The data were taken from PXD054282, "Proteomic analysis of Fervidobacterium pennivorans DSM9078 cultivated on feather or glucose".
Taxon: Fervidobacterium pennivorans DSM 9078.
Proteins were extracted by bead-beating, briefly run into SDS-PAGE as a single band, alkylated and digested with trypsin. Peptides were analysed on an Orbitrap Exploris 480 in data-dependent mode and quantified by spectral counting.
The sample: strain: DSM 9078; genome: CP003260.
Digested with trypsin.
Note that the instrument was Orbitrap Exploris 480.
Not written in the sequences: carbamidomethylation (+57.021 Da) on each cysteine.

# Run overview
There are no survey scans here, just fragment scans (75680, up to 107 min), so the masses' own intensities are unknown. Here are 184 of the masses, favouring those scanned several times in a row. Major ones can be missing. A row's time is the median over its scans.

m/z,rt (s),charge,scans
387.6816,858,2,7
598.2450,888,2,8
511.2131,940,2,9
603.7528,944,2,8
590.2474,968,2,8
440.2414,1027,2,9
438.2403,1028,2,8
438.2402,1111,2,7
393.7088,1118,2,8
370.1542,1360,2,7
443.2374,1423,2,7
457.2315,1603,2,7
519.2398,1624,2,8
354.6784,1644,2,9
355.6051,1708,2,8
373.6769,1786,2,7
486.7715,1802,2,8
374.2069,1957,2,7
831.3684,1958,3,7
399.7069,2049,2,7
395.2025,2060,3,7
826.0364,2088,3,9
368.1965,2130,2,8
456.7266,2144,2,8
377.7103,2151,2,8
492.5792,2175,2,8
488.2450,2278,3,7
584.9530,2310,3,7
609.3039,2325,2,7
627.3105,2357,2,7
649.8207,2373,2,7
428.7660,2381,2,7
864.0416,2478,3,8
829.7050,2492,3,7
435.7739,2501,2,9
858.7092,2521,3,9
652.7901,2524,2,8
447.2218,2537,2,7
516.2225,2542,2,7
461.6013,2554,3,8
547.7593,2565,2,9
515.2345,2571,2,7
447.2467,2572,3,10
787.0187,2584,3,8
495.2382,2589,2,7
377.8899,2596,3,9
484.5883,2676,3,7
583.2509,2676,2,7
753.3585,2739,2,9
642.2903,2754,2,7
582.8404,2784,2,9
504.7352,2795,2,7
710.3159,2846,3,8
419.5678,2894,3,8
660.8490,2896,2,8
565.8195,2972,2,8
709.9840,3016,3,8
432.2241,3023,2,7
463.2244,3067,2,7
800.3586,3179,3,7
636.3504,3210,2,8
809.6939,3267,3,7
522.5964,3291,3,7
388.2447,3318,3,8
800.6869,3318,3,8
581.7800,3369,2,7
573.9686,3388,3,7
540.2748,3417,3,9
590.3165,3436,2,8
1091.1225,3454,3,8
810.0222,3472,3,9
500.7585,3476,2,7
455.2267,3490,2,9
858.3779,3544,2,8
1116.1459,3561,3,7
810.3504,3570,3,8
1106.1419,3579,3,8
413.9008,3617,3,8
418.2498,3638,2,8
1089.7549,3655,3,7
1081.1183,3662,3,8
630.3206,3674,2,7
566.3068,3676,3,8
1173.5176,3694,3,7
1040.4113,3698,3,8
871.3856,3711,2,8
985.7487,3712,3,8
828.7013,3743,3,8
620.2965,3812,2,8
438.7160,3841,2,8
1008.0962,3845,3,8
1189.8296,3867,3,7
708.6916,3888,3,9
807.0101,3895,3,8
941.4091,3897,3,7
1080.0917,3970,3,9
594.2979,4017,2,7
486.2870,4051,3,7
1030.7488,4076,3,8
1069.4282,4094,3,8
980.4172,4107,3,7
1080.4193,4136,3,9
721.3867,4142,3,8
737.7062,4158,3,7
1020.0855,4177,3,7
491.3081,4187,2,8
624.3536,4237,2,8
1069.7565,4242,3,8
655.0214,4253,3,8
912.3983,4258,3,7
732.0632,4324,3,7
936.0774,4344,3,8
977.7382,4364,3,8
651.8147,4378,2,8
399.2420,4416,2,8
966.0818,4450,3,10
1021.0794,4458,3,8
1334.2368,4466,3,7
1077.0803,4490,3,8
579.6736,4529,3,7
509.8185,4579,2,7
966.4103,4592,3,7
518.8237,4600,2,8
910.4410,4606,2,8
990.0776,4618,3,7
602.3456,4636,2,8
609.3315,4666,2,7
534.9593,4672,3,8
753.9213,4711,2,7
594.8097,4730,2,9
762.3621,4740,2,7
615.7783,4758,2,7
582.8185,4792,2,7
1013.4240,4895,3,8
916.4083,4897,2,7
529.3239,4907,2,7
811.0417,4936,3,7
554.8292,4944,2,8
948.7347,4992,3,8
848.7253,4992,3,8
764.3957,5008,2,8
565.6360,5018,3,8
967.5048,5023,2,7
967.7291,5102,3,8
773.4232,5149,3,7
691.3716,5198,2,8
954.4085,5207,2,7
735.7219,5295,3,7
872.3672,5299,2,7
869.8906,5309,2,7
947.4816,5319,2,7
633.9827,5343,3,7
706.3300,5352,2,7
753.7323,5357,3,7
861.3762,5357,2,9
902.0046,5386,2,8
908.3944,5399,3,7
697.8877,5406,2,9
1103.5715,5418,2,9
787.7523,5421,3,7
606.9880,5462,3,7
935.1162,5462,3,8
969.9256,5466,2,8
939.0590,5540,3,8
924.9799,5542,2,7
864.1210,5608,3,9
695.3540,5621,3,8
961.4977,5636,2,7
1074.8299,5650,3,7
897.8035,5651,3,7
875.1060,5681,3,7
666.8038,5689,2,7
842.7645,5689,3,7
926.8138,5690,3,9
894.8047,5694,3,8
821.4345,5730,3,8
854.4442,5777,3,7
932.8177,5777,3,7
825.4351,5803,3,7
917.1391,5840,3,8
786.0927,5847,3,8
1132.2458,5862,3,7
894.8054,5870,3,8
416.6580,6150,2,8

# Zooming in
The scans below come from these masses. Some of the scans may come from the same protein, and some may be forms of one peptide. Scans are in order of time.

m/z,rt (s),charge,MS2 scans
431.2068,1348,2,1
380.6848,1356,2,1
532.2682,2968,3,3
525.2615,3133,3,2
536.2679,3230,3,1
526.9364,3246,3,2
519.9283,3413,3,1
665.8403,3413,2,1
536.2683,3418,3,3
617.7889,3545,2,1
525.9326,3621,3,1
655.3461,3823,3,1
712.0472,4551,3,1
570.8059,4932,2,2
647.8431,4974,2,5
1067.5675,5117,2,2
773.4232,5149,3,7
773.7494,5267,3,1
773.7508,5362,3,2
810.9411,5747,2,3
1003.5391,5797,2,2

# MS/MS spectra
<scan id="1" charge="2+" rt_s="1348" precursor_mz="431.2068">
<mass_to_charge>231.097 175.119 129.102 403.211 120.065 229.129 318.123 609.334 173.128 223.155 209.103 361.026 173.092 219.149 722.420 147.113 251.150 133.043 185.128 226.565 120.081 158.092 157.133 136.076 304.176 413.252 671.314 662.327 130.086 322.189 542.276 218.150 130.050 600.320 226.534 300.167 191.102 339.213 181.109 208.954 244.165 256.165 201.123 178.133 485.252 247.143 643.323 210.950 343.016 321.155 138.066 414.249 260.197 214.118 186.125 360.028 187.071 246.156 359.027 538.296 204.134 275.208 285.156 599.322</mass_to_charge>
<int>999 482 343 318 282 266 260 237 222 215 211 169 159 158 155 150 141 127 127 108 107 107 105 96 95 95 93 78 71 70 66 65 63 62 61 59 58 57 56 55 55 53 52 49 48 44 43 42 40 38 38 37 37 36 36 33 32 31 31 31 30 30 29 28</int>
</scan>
Peptide: HALYGEAT (99%)
Ions assigned: y1 at 120.065 | imm(Y) at 136.076 | y2-H2O at 173.092 | a2 at 181.109 | y2 at 191.102 | b2 at 209.103 | b3-H2O at 304.176 | b3 at 322.189 | b4 at 485.252 | b5 at 542.276 | a6 at 643.323 | b6 at 671.314

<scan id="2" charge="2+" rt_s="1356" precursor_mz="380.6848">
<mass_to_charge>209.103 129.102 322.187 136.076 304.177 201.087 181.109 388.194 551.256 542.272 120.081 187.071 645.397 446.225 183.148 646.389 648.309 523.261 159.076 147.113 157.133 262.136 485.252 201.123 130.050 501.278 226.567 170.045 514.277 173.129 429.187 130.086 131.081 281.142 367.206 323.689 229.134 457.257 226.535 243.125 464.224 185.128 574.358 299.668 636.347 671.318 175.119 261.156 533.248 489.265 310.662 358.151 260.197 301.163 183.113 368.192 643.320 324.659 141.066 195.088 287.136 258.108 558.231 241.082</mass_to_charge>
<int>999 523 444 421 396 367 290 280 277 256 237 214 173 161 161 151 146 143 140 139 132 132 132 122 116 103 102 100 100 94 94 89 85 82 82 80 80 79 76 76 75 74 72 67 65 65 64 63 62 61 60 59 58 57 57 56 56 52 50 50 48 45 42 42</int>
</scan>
Against scan 1, this peptide measures about 101.04 Da lighter. Shared peaks include scan 1's b2, b3, b4, b5 and b6.
Peptide: HALYGEA (90%)
Ions assigned: imm(Y) at 136.076 | a2 at 181.109 | y2-H2O at 201.087 | b2 at 209.103 | y3-H2O at 258.108 | b3-H2O at 304.177 | b3 at 322.187 | a4 at 457.257 | b4 at 485.252 | a5 at 514.277 | b5 at 542.272 | a6 at 643.320 | b6 at 671.318

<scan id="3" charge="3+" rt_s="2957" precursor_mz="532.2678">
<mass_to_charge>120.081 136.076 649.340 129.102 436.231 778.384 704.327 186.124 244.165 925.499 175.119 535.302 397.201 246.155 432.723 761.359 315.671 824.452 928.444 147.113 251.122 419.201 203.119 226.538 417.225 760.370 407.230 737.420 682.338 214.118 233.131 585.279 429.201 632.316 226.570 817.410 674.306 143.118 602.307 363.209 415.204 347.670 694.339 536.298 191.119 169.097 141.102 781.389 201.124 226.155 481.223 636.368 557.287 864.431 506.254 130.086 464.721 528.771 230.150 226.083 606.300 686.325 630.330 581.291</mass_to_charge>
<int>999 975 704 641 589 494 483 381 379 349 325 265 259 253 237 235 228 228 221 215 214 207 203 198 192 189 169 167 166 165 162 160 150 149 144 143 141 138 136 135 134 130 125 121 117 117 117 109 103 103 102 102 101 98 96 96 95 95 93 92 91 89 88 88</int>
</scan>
Peptide: M(+15.99)LKEEGIENVW(+3.99)AR (90%)
Ions assigned: y1 at 175.119 | a2 at 233.131 | y2 at 246.155 | b4-NH3(2+) at 251.122 | y3-NH3 at 419.201 | int EEGI at 429.201 | y3 at 436.231 | b8-H2O(2+) at 464.721 | y4 at 535.302 | y5-NH3 at 632.316 | y5 at 649.340 | b6 at 704.327 | y6-H2O at 760.370 | y6-NH3 at 761.359 | y6 at 778.384 | b7 at 817.410 | b8-H2O at 928.444

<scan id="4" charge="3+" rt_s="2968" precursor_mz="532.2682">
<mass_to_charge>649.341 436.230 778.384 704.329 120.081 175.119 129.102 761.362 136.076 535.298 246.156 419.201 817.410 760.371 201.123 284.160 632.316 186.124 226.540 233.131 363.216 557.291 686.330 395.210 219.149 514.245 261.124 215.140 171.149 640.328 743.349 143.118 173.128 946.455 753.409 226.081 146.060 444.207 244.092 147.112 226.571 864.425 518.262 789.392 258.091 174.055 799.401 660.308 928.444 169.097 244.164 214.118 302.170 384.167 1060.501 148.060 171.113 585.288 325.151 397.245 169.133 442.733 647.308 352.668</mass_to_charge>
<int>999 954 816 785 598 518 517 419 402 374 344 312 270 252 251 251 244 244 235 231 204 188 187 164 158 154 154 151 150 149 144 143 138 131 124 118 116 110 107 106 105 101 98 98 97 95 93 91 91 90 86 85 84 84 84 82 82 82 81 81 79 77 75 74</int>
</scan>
Same precursor as scan 3 and at about the same time. Recurring here: that scan's b6, b7, y1, y2, y3, y4, y5 and y6.
Peptide: M(+15.99)LKEEGIENVW(+3.99)AR (90%)
Ions assigned: int GI-CO at 143.118 | int GI at 171.113 | y1 at 175.119 | int NV-CO at 186.124 | int NV at 214.118 | int EN-H2O at 226.081 | a2 at 233.131 | int EN at 244.092 | y2 at 246.156 | b2 at 261.124 | b6(2+) at 352.668 | y3-NH3 at 419.201 | y3 at 436.230 | int KEEG at 444.207 | b4 at 518.262 | y4 at 535.298 | y5-NH3 at 632.316 | b6-CH4SO at 640.328 | b5 at 647.308 | y5 at 649.341 | b6 at 704.329 | b7-CH4SO at 753.409 | y6-H2O at 760.371 | y6-NH3 at 761.362 | y6 at 778.384 | b7-H2O at 799.401 | b7 at 817.410 | b8-H2O at 928.444 | b8 at 946.455 | b9 at 1060.501

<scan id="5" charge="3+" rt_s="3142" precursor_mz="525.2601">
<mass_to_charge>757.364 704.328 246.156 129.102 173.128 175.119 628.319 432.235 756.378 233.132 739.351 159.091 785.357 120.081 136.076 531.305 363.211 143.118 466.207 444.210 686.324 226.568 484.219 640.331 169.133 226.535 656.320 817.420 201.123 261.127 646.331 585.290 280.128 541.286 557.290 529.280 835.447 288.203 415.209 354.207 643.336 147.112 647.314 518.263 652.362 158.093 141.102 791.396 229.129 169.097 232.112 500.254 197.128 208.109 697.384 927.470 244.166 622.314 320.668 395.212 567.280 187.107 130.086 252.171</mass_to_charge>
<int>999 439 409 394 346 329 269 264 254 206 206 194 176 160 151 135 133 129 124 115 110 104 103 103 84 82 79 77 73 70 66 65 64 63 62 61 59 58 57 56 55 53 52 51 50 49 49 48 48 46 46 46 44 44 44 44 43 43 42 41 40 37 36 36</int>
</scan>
Compared with scan 3, this peptide measures about 21.02 Da lighter. Recurring here: scan 3's b6, b7, y1 and y2. Moved by the same mass: that scan's y5 to 628.319, y6 to 757.364.
Peptide: M(+15.99)LKEEGIEN(-17.03)VWAR (75%)
Ions assigned: y1-NH3 at 158.093 | imm(W) at 159.091 | y1 at 175.119 | b2-CH4SO at 197.128 | y3-NH3(2+) at 208.109 | y2-NH3 at 229.129 | a2 at 233.132 | y2 at 246.156 | b2 at 261.127 | y3-NH3 at 415.209 | y3 at 432.235 | int KEEG at 444.210 | b4-H2O at 500.254 | b4 at 518.263 | y4 at 531.305 | y5 at 628.319 | b6-CH4SO at 640.331 | b5 at 647.314 | b6-H2O at 686.324 | b6 at 704.328 | y6-H2O at 739.351 | y6 at 757.364 | b7 at 817.420 | y8 at 927.470

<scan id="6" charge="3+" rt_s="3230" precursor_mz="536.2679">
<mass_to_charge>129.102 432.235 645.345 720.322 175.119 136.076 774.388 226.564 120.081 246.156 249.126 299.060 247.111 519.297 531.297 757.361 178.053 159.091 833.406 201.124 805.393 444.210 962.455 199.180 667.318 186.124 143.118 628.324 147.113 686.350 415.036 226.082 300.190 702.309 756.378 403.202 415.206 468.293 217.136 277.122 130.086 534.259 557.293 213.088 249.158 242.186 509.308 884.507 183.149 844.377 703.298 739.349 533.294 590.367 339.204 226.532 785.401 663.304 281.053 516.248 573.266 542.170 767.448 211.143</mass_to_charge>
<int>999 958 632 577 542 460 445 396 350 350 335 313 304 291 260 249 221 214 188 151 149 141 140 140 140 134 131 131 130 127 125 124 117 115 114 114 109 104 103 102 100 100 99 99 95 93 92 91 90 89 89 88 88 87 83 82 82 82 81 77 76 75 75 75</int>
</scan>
Peptide: M(+31.99)LKEEGIENVWAR (90%)
Ions assigned: imm(W) at 159.091 | y1 at 175.119 | int LK at 242.186 | y2 at 246.156 | a2 at 249.126 | b2 at 277.122 | y3-NH3 at 415.206 | y3 at 432.235 | int KEEG at 444.210 | b4-H2O at 516.248 | y4 at 531.297 | b4 at 534.259 | y5-NH3 at 628.324 | y5 at 645.345 | b5 at 663.304 | b6-H2O at 702.309 | b6-NH3 at 703.298 | b6 at 720.322 | y6-H2O at 756.378 | y6-NH3 at 757.361 | y6 at 774.388 | b7 at 833.406 | b8 at 962.455

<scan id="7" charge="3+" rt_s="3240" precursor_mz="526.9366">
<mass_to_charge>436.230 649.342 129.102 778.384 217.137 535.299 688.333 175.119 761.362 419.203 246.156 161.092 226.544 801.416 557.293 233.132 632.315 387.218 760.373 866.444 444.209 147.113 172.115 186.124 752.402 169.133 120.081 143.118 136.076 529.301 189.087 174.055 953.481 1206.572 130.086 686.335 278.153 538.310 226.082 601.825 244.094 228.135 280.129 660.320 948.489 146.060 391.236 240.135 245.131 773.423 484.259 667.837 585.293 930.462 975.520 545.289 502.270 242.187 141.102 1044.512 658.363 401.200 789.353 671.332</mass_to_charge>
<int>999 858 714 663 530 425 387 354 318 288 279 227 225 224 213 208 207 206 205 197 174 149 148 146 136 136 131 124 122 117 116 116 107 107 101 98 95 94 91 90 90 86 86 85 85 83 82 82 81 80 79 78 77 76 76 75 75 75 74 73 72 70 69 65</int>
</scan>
Against scan 3, this peptide measures about 15.99 Da lighter. Shared peaks include scan 3's y1, y2, y3, y4, y5 and y6. Shifted by that mass: that scan's b6 to 688.333, b7 to 801.416.
Peptide: MLKEEGIENVW(+3.99)AR (90%)
Ions assigned: y1 at 175.119 | a2 at 217.137 | int EN-H2O at 226.082 | int LK at 242.187 | int EN at 244.094 | b2 at 245.131 | y2 at 246.156 | y3-NH3 at 419.203 | y3 at 436.230 | int KEEG at 444.209 | b4-H2O at 484.259 | b4 at 502.270 | y4 at 535.299 | y5-NH3 at 632.315 | y5 at 649.342 | y11(2+) at 667.837 | b6 at 688.333 | y6-H2O at 760.373 | y6-NH3 at 761.362 | a7 at 773.423 | y6 at 778.384 | b7 at 801.416 | b8 at 930.462 | y8 at 948.489 | b9 at 1044.512 | y10 at 1206.572

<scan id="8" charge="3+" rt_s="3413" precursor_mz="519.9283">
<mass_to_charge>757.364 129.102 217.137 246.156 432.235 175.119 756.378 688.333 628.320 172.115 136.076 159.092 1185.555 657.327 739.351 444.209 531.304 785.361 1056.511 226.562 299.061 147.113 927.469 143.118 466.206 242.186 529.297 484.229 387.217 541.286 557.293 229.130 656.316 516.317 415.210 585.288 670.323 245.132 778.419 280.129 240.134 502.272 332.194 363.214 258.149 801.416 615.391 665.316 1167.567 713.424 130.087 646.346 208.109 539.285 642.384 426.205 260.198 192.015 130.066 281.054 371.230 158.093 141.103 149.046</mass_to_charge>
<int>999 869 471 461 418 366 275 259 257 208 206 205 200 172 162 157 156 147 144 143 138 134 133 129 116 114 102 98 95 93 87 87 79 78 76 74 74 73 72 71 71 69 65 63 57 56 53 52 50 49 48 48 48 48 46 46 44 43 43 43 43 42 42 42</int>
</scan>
Compared with scan 7, this peptide measures about 21.02 Da lighter. The peaks in common include scan 7's b2, b4, b6, b7, y1 and y2. Shifted by that mass, divided by the ion's charge: scan 7's y5 to 628.320, y6 to 757.364, y8 to 927.469, y10 to 1185.555, y11(2+) to 657.327.
Peptide: MLKEEGIEN(-17.03)VWAR (75%)
Ions assigned: y1-NH3 at 158.093 | imm(W) at 159.092 | y1 at 175.119 | y3-NH3(2+) at 208.109 | a2 at 217.137 | y2-NH3 at 229.130 | int LK at 242.186 | b2 at 245.132 | y2 at 246.156 | int LKE at 371.230 | y3-NH3 at 415.210 | y3 at 432.235 | int KEEG at 444.209 | b4 at 502.272 | y4 at 531.304 | y5 at 628.320 | y11(2+) at 657.327 | b6-H2O at 670.323 | b6 at 688.333 | y6-H2O at 739.351 | y6 at 757.364 | b7 at 801.416 | y8 at 927.469 | y9 at 1056.511 | y10 at 1185.555

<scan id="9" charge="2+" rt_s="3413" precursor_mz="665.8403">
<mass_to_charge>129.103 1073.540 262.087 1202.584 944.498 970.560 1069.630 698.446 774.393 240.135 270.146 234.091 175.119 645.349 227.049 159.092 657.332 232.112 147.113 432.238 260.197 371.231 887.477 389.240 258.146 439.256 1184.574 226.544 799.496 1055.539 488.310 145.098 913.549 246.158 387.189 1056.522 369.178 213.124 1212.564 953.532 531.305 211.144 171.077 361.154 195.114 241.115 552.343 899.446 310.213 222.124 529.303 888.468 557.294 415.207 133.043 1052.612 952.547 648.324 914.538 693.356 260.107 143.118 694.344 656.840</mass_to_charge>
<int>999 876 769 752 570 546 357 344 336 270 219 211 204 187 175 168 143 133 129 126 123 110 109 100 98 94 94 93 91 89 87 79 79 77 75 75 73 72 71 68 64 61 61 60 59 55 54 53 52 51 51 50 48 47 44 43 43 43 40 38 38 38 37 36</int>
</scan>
Relative to scan 6, the neutral mass is about 276.12 Da lighter. Shared peaks include that scan's y1, y2, y3, y4, y5 and y6. Shifted by that mass: that scan's b4 to 258.146 (b2 here), b5 to 387.189 (b3 here), b7 to 557.294 (b5 here).
Peptide: KEEGIENVWAR (99%)
Ions assigned: imm(W) at 159.092 | y1 at 175.119 | b2-H2O at 240.135 | y2 at 246.158 | b2 at 258.146 | b5-H2O(2+) at 270.146 | b3-H2O at 369.178 | b3 at 387.189 | y3-NH3 at 415.207 | y3 at 432.238 | a5 at 529.303 | y4 at 531.305 | b5 at 557.294 | y5 at 645.349 | parent-H2O(2+) at 656.840 | parent-NH3(2+) at 657.332 | y6 at 774.393 | y7 at 887.477 | b8 at 899.446 | y8 at 944.498 | y9-H2O at 1055.539 | y9-NH3 at 1056.522 | y9 at 1073.540 | y10-H2O at 1184.574 | y10 at 1202.584

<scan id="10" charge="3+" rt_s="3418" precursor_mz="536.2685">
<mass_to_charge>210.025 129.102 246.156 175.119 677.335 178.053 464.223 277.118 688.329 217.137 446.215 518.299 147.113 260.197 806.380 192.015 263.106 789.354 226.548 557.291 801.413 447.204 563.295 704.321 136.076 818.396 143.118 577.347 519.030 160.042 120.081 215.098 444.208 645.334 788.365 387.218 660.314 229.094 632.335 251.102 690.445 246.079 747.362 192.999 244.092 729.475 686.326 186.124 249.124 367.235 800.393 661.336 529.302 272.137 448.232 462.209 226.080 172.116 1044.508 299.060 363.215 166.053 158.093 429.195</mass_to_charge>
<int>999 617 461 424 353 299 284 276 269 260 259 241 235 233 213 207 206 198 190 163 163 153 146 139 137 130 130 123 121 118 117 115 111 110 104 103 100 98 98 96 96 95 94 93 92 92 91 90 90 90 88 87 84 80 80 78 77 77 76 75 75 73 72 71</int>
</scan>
Against scan 7, the neutral mass is about 28.00 Da heavier. The peaks in common include scan 7's b6, b7, b9, y1 and y2. Shifted by that mass: scan 7's y3 to 464.223, y4 to 563.295, y5 to 677.335, y6 to 806.380.
Peptide: MLKEEGIENVW(+31.99)AR (90%)
Ions assigned: y1-NH3 at 158.093 | y1 at 175.119 | a2 at 217.137 | y2 at 246.156 | int EEGI at 429.195 | int KEEG at 444.208 | y3-H2O at 446.215 | y3-NH3 at 447.204 | y3 at 464.223 | y4 at 563.295 | y5-NH3 at 660.314 | y5 at 677.335 | b6 at 688.329 | y6-H2O at 788.365 | y6-NH3 at 789.354 | b7 at 801.413 | y6 at 806.380 | b9 at 1044.508

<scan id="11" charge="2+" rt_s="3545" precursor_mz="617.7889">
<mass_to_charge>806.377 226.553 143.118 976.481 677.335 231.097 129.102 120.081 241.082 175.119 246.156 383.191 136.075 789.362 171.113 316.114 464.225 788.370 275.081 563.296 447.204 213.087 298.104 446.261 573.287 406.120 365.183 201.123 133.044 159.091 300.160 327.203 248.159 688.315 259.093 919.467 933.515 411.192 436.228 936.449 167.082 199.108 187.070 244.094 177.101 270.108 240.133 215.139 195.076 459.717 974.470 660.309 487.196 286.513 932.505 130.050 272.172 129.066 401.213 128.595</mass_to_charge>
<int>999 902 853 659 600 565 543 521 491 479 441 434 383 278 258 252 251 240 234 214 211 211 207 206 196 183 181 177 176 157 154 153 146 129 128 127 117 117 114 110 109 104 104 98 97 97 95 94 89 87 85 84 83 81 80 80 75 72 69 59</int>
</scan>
Relative to scan 10, this peptide measures about 372.22 Da lighter. Shared peaks include scan 10's y1, y2, y3, y4, y5 and y6. Moved by the same mass: scan 10's b6 to 316.114 (b3 here).
Peptide: EEGIENVW(+31.99)AR (90%)
Ions assigned: int GI-CO at 143.118 | imm(W) at 159.091 | int GI at 171.113 | y1 at 175.119 | int EG at 187.070 | a2 at 231.097 | b2-H2O at 241.082 | int EN at 244.094 | y2 at 246.156 | b2 at 259.093 | b3-H2O at 298.104 | b3 at 316.114 | b4-H2O at 411.192 | y3 at 464.225 | y4 at 563.296 | y5-NH3 at 660.309 | y5 at 677.335 | y6-H2O at 788.370 | y6 at 806.377 | y7 at 919.467 | y8 at 976.481

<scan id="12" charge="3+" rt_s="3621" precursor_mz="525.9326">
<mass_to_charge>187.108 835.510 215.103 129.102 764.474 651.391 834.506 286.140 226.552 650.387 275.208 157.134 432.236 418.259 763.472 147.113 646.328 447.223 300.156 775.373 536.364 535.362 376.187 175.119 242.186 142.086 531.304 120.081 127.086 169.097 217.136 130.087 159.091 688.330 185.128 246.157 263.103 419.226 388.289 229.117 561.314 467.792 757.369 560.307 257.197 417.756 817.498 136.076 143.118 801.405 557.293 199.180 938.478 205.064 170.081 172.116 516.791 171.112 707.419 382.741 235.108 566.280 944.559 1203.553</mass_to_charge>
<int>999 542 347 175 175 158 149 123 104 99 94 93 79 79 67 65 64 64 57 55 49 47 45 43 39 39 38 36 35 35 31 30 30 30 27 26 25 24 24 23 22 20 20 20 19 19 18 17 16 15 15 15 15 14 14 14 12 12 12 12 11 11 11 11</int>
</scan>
Relative to scan 7, this peptide measures about 3.01 Da lighter. Recurring here: scan 7's b6, b7, y1 and y2. Shifted by that mass: scan 7's y5 to 646.328, y6 to 775.373, y10 to 1203.553.
Peptide: MLKEEGIEN(+0.98)VWAR (90%)
Ions assigned: imm(W) at 159.091 | y1 at 175.119 | a2 at 217.136 | y2 at 246.157 | y3 at 432.236 | y4 at 531.304 | y5 at 646.328 | b6 at 688.330 | y6-H2O at 757.369 | y6 at 775.373 | b7 at 801.405 | y10 at 1203.553

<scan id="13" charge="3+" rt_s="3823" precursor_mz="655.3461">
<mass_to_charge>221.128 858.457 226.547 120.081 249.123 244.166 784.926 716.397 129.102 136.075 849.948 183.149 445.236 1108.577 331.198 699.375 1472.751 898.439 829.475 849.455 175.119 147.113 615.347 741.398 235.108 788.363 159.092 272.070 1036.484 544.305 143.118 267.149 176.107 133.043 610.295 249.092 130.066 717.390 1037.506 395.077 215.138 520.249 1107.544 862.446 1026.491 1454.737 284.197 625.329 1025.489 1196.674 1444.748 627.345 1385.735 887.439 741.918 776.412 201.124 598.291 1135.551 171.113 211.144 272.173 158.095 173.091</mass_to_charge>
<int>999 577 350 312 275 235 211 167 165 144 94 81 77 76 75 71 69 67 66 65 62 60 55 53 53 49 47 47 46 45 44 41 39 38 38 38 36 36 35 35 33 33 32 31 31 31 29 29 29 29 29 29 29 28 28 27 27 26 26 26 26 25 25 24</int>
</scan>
Peptide: TFFSERPGNVLTAVNSPK (99%)
Ions assigned: imm(F) at 120.081 | y1-H2O at 129.102 | int AV-CO at 143.118 | y1 at 147.113 | int AV at 171.113 | int TA at 173.091 | int LT at 215.138 | a2 at 221.128 | int FS at 235.108 | y2 at 244.166 | b2 at 249.123 | y3 at 331.198 | y4 at 445.236 | int FSER at 520.249 | y5 at 544.305 | y6 at 615.347 | y7-NH3 at 699.375 | y7 at 716.397 | y14(2+) at 741.398 | y15-NH3(2+) at 776.412 | y15(2+) at 784.926 | y8 at 829.475 | y16-H2O(2+) at 849.455 | y16-NH3(2+) at 849.948 | y16(2+) at 858.457 | b9 at 1036.484 | b10 at 1135.551 | y12 at 1196.674

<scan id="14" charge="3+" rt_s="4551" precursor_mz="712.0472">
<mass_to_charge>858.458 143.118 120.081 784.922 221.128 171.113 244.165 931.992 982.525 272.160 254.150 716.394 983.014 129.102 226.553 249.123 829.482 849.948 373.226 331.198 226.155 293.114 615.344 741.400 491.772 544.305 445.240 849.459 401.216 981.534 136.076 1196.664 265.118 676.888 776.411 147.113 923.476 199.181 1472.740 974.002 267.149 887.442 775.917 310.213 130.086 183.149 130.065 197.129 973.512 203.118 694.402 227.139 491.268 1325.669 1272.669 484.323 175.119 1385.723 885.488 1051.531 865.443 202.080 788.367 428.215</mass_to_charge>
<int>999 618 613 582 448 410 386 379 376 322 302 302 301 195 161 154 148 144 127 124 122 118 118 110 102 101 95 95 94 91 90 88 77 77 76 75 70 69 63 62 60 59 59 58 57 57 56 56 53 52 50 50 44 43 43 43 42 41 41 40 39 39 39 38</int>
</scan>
Compared with scan 13, the neutral mass is about 170.10 Da heavier. Shared peaks include that scan's y5, y6, y7, y8, y12, y14(2+), y15(2+) and y16(2+).
Peptide: GLTFFSERPGNVLTAVNSPK (99%)
Ions assigned: imm(F) at 120.081 | y1-H2O at 129.102 | y1-NH3 at 130.086 | a2 at 143.118 | y1 at 147.113 | b2 at 171.113 | int NS at 202.080 | int TF-CO at 221.128 | y2-H2O at 226.155 | y2-NH3 at 227.139 | y2 at 244.165 | int TF at 249.123 | b3-H2O at 254.150 | b3 at 272.160 | y3 at 331.198 | b4-H2O at 401.216 | y4-NH3 at 428.215 | y4 at 445.240 | y5 at 544.305 | y6 at 615.344 | y13(2+) at 676.888 | y7 at 716.394 | y14(2+) at 741.400 | y15-H2O(2+) at 775.917 | y15-NH3(2+) at 776.411 | y15(2+) at 784.922 | y8 at 829.482 | y16-H2O(2+) at 849.459 | y16-NH3(2+) at 849.948 | y16(2+) at 858.458 | y17-NH3(2+) at 923.476 | y17(2+) at 931.992 | y18-H2O(2+) at 973.512 | y18-NH3(2+) at 974.002 | y12 at 1196.664

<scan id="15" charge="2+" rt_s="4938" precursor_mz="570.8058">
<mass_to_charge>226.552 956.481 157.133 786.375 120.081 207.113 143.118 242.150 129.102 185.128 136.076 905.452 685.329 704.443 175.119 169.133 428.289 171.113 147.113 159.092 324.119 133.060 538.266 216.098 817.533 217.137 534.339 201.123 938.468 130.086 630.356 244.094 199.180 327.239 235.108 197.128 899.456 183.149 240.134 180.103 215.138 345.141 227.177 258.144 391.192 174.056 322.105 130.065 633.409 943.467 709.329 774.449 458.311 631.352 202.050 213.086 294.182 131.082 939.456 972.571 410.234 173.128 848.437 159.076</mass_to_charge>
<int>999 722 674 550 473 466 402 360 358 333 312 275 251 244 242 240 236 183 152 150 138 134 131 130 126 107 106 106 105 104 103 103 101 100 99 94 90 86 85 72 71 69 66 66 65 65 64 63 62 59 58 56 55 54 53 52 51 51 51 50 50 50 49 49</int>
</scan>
Peptide: ALGLTFFSER (99%)
Ions assigned: imm(F) at 120.081 | a2 at 157.133 | y1 at 175.119 | b2 at 185.128 | b3 at 242.150 | y3 at 391.192 | y4 at 538.266 | y5 at 685.329 | y6 at 786.375 | y7 at 899.456 | y8-H2O at 938.468 | y8-NH3 at 939.456 | y8 at 956.481

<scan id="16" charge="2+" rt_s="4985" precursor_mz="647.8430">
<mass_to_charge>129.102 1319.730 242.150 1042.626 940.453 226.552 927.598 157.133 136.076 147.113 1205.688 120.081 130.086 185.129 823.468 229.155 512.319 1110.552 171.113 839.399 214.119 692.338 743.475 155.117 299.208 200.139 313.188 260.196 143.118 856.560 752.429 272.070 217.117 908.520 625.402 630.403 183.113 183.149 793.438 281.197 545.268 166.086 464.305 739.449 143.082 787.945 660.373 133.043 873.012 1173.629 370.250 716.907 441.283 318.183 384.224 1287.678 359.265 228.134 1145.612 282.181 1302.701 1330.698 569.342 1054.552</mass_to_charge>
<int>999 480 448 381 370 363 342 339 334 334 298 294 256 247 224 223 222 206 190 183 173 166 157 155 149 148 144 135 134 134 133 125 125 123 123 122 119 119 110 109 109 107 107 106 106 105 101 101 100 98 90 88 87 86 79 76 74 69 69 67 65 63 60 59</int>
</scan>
Against scan 15, the neutral mass is about 154.07 Da heavier. Recurring here: that scan's b2 and b3. Shifted by that mass: scan 15's y3 to 545.268 (y5 here), y4 to 692.338 (y6 here), y5 to 839.399 (y7 here), y6 to 940.453 (y8 here), y8 to 1110.552 (y10 here).
Peptide: ALGLTFFSERPG (99%)
Ions assigned: imm(F) at 120.081 | a2 at 157.133 | b2 at 185.129 | b3 at 242.150 | y5 at 545.268 | y6 at 692.338 | y7 at 839.399 | y8 at 940.453 | y10 at 1110.552

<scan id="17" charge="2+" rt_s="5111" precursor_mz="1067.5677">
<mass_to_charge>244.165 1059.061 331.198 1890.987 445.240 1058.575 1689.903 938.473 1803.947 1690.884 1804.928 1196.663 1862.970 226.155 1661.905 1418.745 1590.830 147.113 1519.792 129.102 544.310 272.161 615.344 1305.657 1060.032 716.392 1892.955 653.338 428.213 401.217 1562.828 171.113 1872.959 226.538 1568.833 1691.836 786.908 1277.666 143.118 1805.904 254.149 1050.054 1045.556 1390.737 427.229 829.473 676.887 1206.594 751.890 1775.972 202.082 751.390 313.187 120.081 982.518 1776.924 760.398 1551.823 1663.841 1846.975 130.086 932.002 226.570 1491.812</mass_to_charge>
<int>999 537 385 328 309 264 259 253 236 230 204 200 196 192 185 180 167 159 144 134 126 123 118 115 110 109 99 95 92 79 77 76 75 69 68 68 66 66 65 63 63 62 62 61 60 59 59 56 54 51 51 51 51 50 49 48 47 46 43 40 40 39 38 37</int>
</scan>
Same neutral mass as scan 14, at another charge, but 9 min later. Shared peaks include that scan's y3, y4, y5, y6, y7, y8, y12 and y13(2+).
Peptide: GLTFFSERPGNVLTAVNSPK (99%)
Ions assigned: imm(F) at 120.081 | y1-H2O at 129.102 | y1-NH3 at 130.086 | a2 at 143.118 | y1 at 147.113 | b2 at 171.113 | int NS at 202.082 | y2-H2O at 226.155 | y2 at 244.165 | b3-H2O at 254.149 | b3 at 272.161 | y3-H2O at 313.187 | y3 at 331.198 | b4-H2O at 401.217 | y4-H2O at 427.229 | y4-NH3 at 428.213 | y4 at 445.240 | y5 at 544.310 | y6 at 615.344 | y13(2+) at 676.887 | y7 at 716.392 | b14-H2O(2+) at 751.390 | b14-NH3(2+) at 751.890 | b14(2+) at 760.398 | b15-H2O(2+) at 786.908 | y8 at 829.473 | b8 at 938.473 | y18(2+) at 982.518 | parent-NH3(2+) at 1059.061 | y12 at 1196.663 | b11 at 1206.594 | a12 at 1277.666 | b12 at 1305.657 | b13 at 1418.745 | b14 at 1519.792 | y15-NH3 at 1551.823 | a15 at 1562.828 | y15 at 1568.833 | b15 at 1590.830 | a16 at 1661.905 | b16 at 1689.903 | b17 at 1803.947 | y17 at 1862.970 | b18-H2O at 1872.959 | b18 at 1890.987

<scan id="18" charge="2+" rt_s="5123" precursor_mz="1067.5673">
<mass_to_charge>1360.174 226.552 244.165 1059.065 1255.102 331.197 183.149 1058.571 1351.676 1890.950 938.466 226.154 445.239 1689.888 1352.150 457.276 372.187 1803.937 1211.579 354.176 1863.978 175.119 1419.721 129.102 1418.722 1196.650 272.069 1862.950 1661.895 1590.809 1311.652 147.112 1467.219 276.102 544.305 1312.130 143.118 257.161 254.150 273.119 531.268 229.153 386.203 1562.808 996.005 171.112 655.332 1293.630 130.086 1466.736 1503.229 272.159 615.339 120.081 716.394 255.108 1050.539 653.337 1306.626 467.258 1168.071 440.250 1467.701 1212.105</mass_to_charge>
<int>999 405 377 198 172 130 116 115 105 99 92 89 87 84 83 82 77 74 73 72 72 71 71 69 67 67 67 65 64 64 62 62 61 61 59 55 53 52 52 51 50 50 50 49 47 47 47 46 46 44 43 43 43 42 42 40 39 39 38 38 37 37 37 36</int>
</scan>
Same neutral mass as scan 14, at another charge, but 10 min later. Shared peaks include that scan's y1, y2, y3, y4, y5, y6, y7 and y12.
Peptide: GLTFFSERPGNVLTAVNSPK (99%)
Ions assigned: imm(F) at 120.081 | y1-H2O at 129.102 | y1-NH3 at 130.086 | a2 at 143.118 | y1 at 147.112 | b2 at 171.112 | y2-H2O at 226.154 | y2 at 244.165 | b3-H2O at 254.150 | b3 at 272.159 | y3 at 331.197 | int AVNS at 372.187 | int TAVN at 386.203 | y4 at 445.239 | y5 at 544.305 | y6 at 615.339 | b6 at 653.337 | y7 at 716.394 | b8 at 938.466 | parent-H2O(2+) at 1058.571 | parent-NH3(2+) at 1059.065 | y12 at 1196.650 | b13 at 1418.722 | b13 isotope at 1419.721 | b15 at 1590.809 | a16 at 1661.895 | b16 at 1689.888 | b17 at 1803.937 | y17 at 1862.950 | b18 at 1890.950

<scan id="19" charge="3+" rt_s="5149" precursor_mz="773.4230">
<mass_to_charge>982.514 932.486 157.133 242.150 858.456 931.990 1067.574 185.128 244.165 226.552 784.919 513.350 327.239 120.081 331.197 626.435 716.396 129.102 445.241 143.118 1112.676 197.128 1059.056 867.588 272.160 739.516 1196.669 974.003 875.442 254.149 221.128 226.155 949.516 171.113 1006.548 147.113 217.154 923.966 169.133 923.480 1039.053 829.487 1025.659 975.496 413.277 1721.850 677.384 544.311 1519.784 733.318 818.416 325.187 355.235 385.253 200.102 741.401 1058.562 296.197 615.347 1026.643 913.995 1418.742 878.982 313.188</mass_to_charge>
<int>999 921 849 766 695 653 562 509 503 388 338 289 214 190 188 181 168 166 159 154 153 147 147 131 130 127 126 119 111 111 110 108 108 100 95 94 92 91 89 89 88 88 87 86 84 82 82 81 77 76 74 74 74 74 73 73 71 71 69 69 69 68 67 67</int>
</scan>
Relative to scan 17, the neutral mass is about 184.13 Da heavier. The peaks in common include scan 17's y3, y4, y5, y6, y7, y8, y12 and y18(2+). Shifted by that mass: scan 17's b2 to 355.235 (b4 here).
Peptide: ALGLTFFSERPGNVLTAVNSPK (99%)
Ions assigned: imm(F) at 120.081 | y1-H2O at 129.102 | int LG-CO at 143.118 | y1 at 147.113 | a2 at 157.133 | int LG at 171.113 | b2 at 185.128 | y2-H2O at 226.155 | b3 at 242.150 | y2 at 244.165 | int GLT-H2O at 254.149 | int GLT at 272.160 | y3-H2O at 313.188 | a4 at 327.239 | y3 at 331.197 | b4 at 355.235 | y4 at 445.241 | y5 at 544.311 | y6 at 615.347 | y7 at 716.396 | y14(2+) at 741.401 | y15(2+) at 784.919 | y8 at 829.487 | y16(2+) at 858.456 | b17-H2O(2+) at 878.982 | y17-NH3(2+) at 923.480 | y17(2+) at 931.990 | y17(2+) isotope at 932.486 | y18-NH3(2+) at 974.003 | y18(2+) at 982.514 | y19(2+) at 1039.053 | y20-H2O(2+) at 1058.562 | y20-NH3(2+) at 1059.056 | y20(2+) at 1067.574 | y12 at 1196.669

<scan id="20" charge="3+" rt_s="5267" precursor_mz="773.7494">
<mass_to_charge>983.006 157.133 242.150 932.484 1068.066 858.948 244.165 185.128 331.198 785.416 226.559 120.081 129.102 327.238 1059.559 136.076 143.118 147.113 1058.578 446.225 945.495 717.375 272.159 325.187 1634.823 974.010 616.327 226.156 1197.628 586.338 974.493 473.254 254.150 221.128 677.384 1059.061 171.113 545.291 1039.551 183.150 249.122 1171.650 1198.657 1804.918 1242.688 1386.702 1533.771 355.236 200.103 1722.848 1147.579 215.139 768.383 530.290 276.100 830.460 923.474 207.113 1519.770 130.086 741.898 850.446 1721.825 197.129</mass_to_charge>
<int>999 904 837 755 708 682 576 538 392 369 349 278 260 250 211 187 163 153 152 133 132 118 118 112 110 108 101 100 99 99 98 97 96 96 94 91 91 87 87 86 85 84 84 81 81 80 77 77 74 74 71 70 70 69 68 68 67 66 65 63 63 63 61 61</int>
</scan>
Relative to scan 19, the neutral mass is about 0.98 Da heavier. The peaks in common include scan 19's b2, b3, b4, y1, y2 and y3. Moved by the same mass: that scan's y4 to 446.225, y5 to 545.291, y6 to 616.327, y7 to 717.375, y8 to 830.460.
Peptide: ALGLTFFSERPGNVLTAVN(+0.98)SPK (99%)
Ions assigned: imm(F) at 120.081 | y1-H2O at 129.102 | y1-NH3 at 130.086 | int LG-CO at 143.118 | y1 at 147.113 | a2 at 157.133 | int LG at 171.113 | b2 at 185.128 | int LT-H2O at 197.129 | int LT at 215.139 | int TF-CO at 221.128 | y2-H2O at 226.156 | b3 at 242.150 | y2 at 244.165 | int TF at 249.122 | int GLT-H2O at 254.150 | int GLT at 272.159 | a4 at 327.238 | y3 at 331.198 | b4 at 355.236 | y4 at 446.225 | y5 at 545.291 | y6 at 616.327 | y13(2+) at 677.384 | y7 at 717.375 | y14(2+) at 741.898 | y15(2+) at 785.416 | y8 at 830.460 | y16(2+) at 858.948 | y17-H2O(2+) at 923.474 | y17(2+) at 932.484 | y18-H2O(2+) at 974.010 | y18-NH3(2+) at 974.493 | y18(2+) at 983.006 | y19(2+) at 1039.551 | y20-H2O(2+) at 1059.061 | y20-H2O(2+) isotope at 1059.559 | y20(2+) at 1068.066

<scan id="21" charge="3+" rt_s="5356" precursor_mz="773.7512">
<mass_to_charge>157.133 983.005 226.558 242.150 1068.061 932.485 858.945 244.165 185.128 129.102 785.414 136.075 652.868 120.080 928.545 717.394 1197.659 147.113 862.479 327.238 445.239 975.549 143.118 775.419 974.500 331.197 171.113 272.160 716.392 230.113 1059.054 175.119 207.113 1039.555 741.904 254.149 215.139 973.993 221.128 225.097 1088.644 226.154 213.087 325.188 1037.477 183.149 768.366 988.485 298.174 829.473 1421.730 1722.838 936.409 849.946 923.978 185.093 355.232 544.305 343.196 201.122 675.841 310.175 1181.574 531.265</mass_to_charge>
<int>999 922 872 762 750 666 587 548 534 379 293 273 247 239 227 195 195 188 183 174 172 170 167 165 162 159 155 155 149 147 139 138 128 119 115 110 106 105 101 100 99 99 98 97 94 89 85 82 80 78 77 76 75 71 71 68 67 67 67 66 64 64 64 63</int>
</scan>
The same precursor as scan 20. A modification may sit on another residue here, which would move the fragments between the two sites. Recurring here: scan 20's y3, y14(2+), y15(2+), y16(2+), y17(2+), y18(2+), y19(2+) and y20(2+).
Peptide: ALGLTFFSERPGN(+0.98)VLTAVNSPK (95%)
Ions assigned: imm(F) at 120.080 | y1-H2O at 129.102 | int LG-CO at 143.118 | y1 at 147.113 | a2 at 157.133 | int LG at 171.113 | int SP at 185.093 | b2 at 185.128 | int LT at 215.139 | y2-H2O at 226.154 | b3 at 242.150 | y2 at 244.165 | int GLT-H2O at 254.149 | int GLT at 272.160 | a4 at 327.238 | y3 at 331.197 | b4 at 355.232 | y4 at 445.239 | y5 at 544.305 | y7 at 716.392 | y14(2+) at 741.904 | y15(2+) at 785.414 | y8 at 829.473 | y16-H2O(2+) at 849.946 | y16(2+) at 858.945 | y17-NH3(2+) at 923.978 | y9 at 928.545 | y17(2+) at 932.485 | y18-H2O(2+) at 973.993 | y18-NH3(2+) at 974.500 | y18(2+) at 983.005 | y19(2+) at 1039.555 | y20-H2O(2+) at 1059.054 | y20(2+) at 1068.061

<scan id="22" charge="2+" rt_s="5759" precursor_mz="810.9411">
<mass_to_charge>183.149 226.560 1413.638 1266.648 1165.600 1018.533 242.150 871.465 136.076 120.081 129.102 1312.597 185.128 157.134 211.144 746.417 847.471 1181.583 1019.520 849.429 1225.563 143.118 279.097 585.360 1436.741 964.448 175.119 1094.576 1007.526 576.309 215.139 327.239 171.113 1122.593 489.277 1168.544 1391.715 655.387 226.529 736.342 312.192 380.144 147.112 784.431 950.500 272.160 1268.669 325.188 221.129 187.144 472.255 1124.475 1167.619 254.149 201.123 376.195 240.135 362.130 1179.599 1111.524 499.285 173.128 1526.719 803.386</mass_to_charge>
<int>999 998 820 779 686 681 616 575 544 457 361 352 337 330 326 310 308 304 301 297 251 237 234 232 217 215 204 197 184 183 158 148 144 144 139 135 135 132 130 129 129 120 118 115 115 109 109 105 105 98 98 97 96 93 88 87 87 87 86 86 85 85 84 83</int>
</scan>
Against scan 16, the neutral mass is about 326.20 Da heavier. Recurring here: scan 16's b2 and b3. Moved by the same mass: that scan's y5 to 871.465 (y8 here), y6 to 1018.533 (y9 here), y7 to 1165.600 (y10 here), y8 to 1266.648 (y11 here), y10 to 1436.741 (y13 here).
Peptide: ALGLTFFSERPGNVL (99%)
Ions assigned: imm(F) at 120.081 | a2 at 157.134 | b2 at 185.128 | b3 at 242.150 | int GLT-H2O at 254.149 | int GLT at 272.160 | y5 at 499.285 | y6 at 655.387 | y7 at 784.431 | y8 at 871.465 | y9 at 1018.533 | b10 at 1122.593 | y10 at 1165.600 | y11 at 1266.648 | y13 at 1436.741

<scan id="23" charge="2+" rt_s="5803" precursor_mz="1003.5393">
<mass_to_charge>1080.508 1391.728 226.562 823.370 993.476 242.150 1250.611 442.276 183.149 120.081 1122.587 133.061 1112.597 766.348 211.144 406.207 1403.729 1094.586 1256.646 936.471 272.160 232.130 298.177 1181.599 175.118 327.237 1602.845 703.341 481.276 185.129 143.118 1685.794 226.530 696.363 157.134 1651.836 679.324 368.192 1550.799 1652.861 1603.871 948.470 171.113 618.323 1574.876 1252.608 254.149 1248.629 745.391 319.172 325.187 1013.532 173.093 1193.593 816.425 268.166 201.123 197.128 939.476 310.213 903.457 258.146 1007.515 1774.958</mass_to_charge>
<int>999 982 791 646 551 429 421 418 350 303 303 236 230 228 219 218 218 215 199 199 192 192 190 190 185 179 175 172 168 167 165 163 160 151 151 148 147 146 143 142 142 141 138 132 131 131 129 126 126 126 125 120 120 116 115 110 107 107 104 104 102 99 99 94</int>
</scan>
Against scan 19, this peptide measures about 312.18 Da lighter. The peaks in common include that scan's b2 and b3. Shifted by that mass: that scan's y4 to 133.061 (y1 here), y5 to 232.130 (y2 here).
Peptide: ALGLTFFSERPGNVLTAVN (99%)
Ions assigned: imm(F) at 120.081 | y1 at 133.061 | a2 at 157.134 | b2 at 185.129 | y2 at 232.130 | b3 at 242.150 | int GLT-H2O at 254.149 | int GLT at 272.160 | int PGNV at 368.192 | int PGNVL at 481.276 | b14(2+) at 745.391 | b9-H2O at 948.470 | b10 at 1122.587 | y12 at 1256.646 | y13 at 1403.729 | y14 at 1550.799 | a15 at 1574.876 | b15 at 1602.845 | y15 at 1651.836 | b17 at 1774.958

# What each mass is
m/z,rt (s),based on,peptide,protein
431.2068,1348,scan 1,HALYGEAT,Serine-pyruvate aminotransferase/archaeal aspartate aminotransferase (H9UAE0)
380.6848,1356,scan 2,HALYGEA,Serine-pyruvate aminotransferase/archaeal aspartate aminotransferase (H9UAE0)
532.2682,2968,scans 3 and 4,M(+15.99)LKEEGIENVW(+3.99)AR,Serine-pyruvate aminotransferase/archaeal aspartate aminotransferase (H9UAE0)
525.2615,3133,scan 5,M(+15.99)LKEEGIEN(-17.03)VWAR (uncertain),"Serine-pyruvate aminotransferase/archaeal aspartate aminotransferase (H9UAE0), if the peptide is right"
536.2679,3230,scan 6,M(+31.99)LKEEGIENVWAR,Serine-pyruvate aminotransferase/archaeal aspartate aminotransferase (H9UAE0)
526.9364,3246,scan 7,MLKEEGIENVW(+3.99)AR,Serine-pyruvate aminotransferase/archaeal aspartate aminotransferase (H9UAE0)
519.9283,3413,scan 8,MLKEEGIEN(-17.03)VWAR (uncertain),"Serine-pyruvate aminotransferase/archaeal aspartate aminotransferase (H9UAE0), if the peptide is right"
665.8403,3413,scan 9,KEEGIENVWAR,Serine-pyruvate aminotransferase/archaeal aspartate aminotransferase (H9UAE0)
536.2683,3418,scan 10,MLKEEGIENVW(+31.99)AR,Serine-pyruvate aminotransferase/archaeal aspartate aminotransferase (H9UAE0)
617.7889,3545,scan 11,EEGIENVW(+31.99)AR,Serine-pyruvate aminotransferase/archaeal aspartate aminotransferase (H9UAE0)
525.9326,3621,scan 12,MLKEEGIEN(+0.98)VWAR,Serine-pyruvate aminotransferase/archaeal aspartate aminotransferase (H9UAE0)
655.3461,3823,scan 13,TFFSERPGNVLTAVNSPK,Serine-pyruvate aminotransferase/archaeal aspartate aminotransferase (H9UAE0)
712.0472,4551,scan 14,GLTFFSERPGNVLTAVNSPK,Serine-pyruvate aminotransferase/archaeal aspartate aminotransferase (H9UAE0)
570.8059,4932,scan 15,ALGLTFFSER,Serine-pyruvate aminotransferase/archaeal aspartate aminotransferase (H9UAE0)
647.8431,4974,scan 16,ALGLTFFSERPG,Serine-pyruvate aminotransferase/archaeal aspartate aminotransferase (H9UAE0)
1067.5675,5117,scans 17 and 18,GLTFFSERPGNVLTAVNSPK,Serine-pyruvate aminotransferase/archaeal aspartate aminotransferase (H9UAE0)
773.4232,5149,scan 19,ALGLTFFSERPGNVLTAVNSPK,Serine-pyruvate aminotransferase/archaeal aspartate aminotransferase (H9UAE0)
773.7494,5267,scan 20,ALGLTFFSERPGNVLTAVN(+0.98)SPK,Serine-pyruvate aminotransferase/archaeal aspartate aminotransferase (H9UAE0)
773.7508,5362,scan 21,ALGLTFFSERPGN(+0.98)VLTAVNSPK,Serine-pyruvate aminotransferase/archaeal aspartate aminotransferase (H9UAE0)
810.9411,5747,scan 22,ALGLTFFSERPGNVL,Serine-pyruvate aminotransferase/archaeal aspartate aminotransferase (H9UAE0)
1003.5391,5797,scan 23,ALGLTFFSERPGNVLTAVN,Serine-pyruvate aminotransferase/archaeal aspartate aminotransferase (H9UAE0)

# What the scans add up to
- Scans 1, 2, 3, 4, 6, 7, 9, 10, 11, 12, 13, 14, 15, 16, 17, 18, 19, 20, 21, 22 and 23: 12 peptides of Serine-pyruvate aminotransferase/archaeal aspartate aminotransferase (Ferpe_0342, H9UAE0). These scans cover residues 252-272 and 278-299 of its 380 residues. Scans 5 and 8 may belong here too.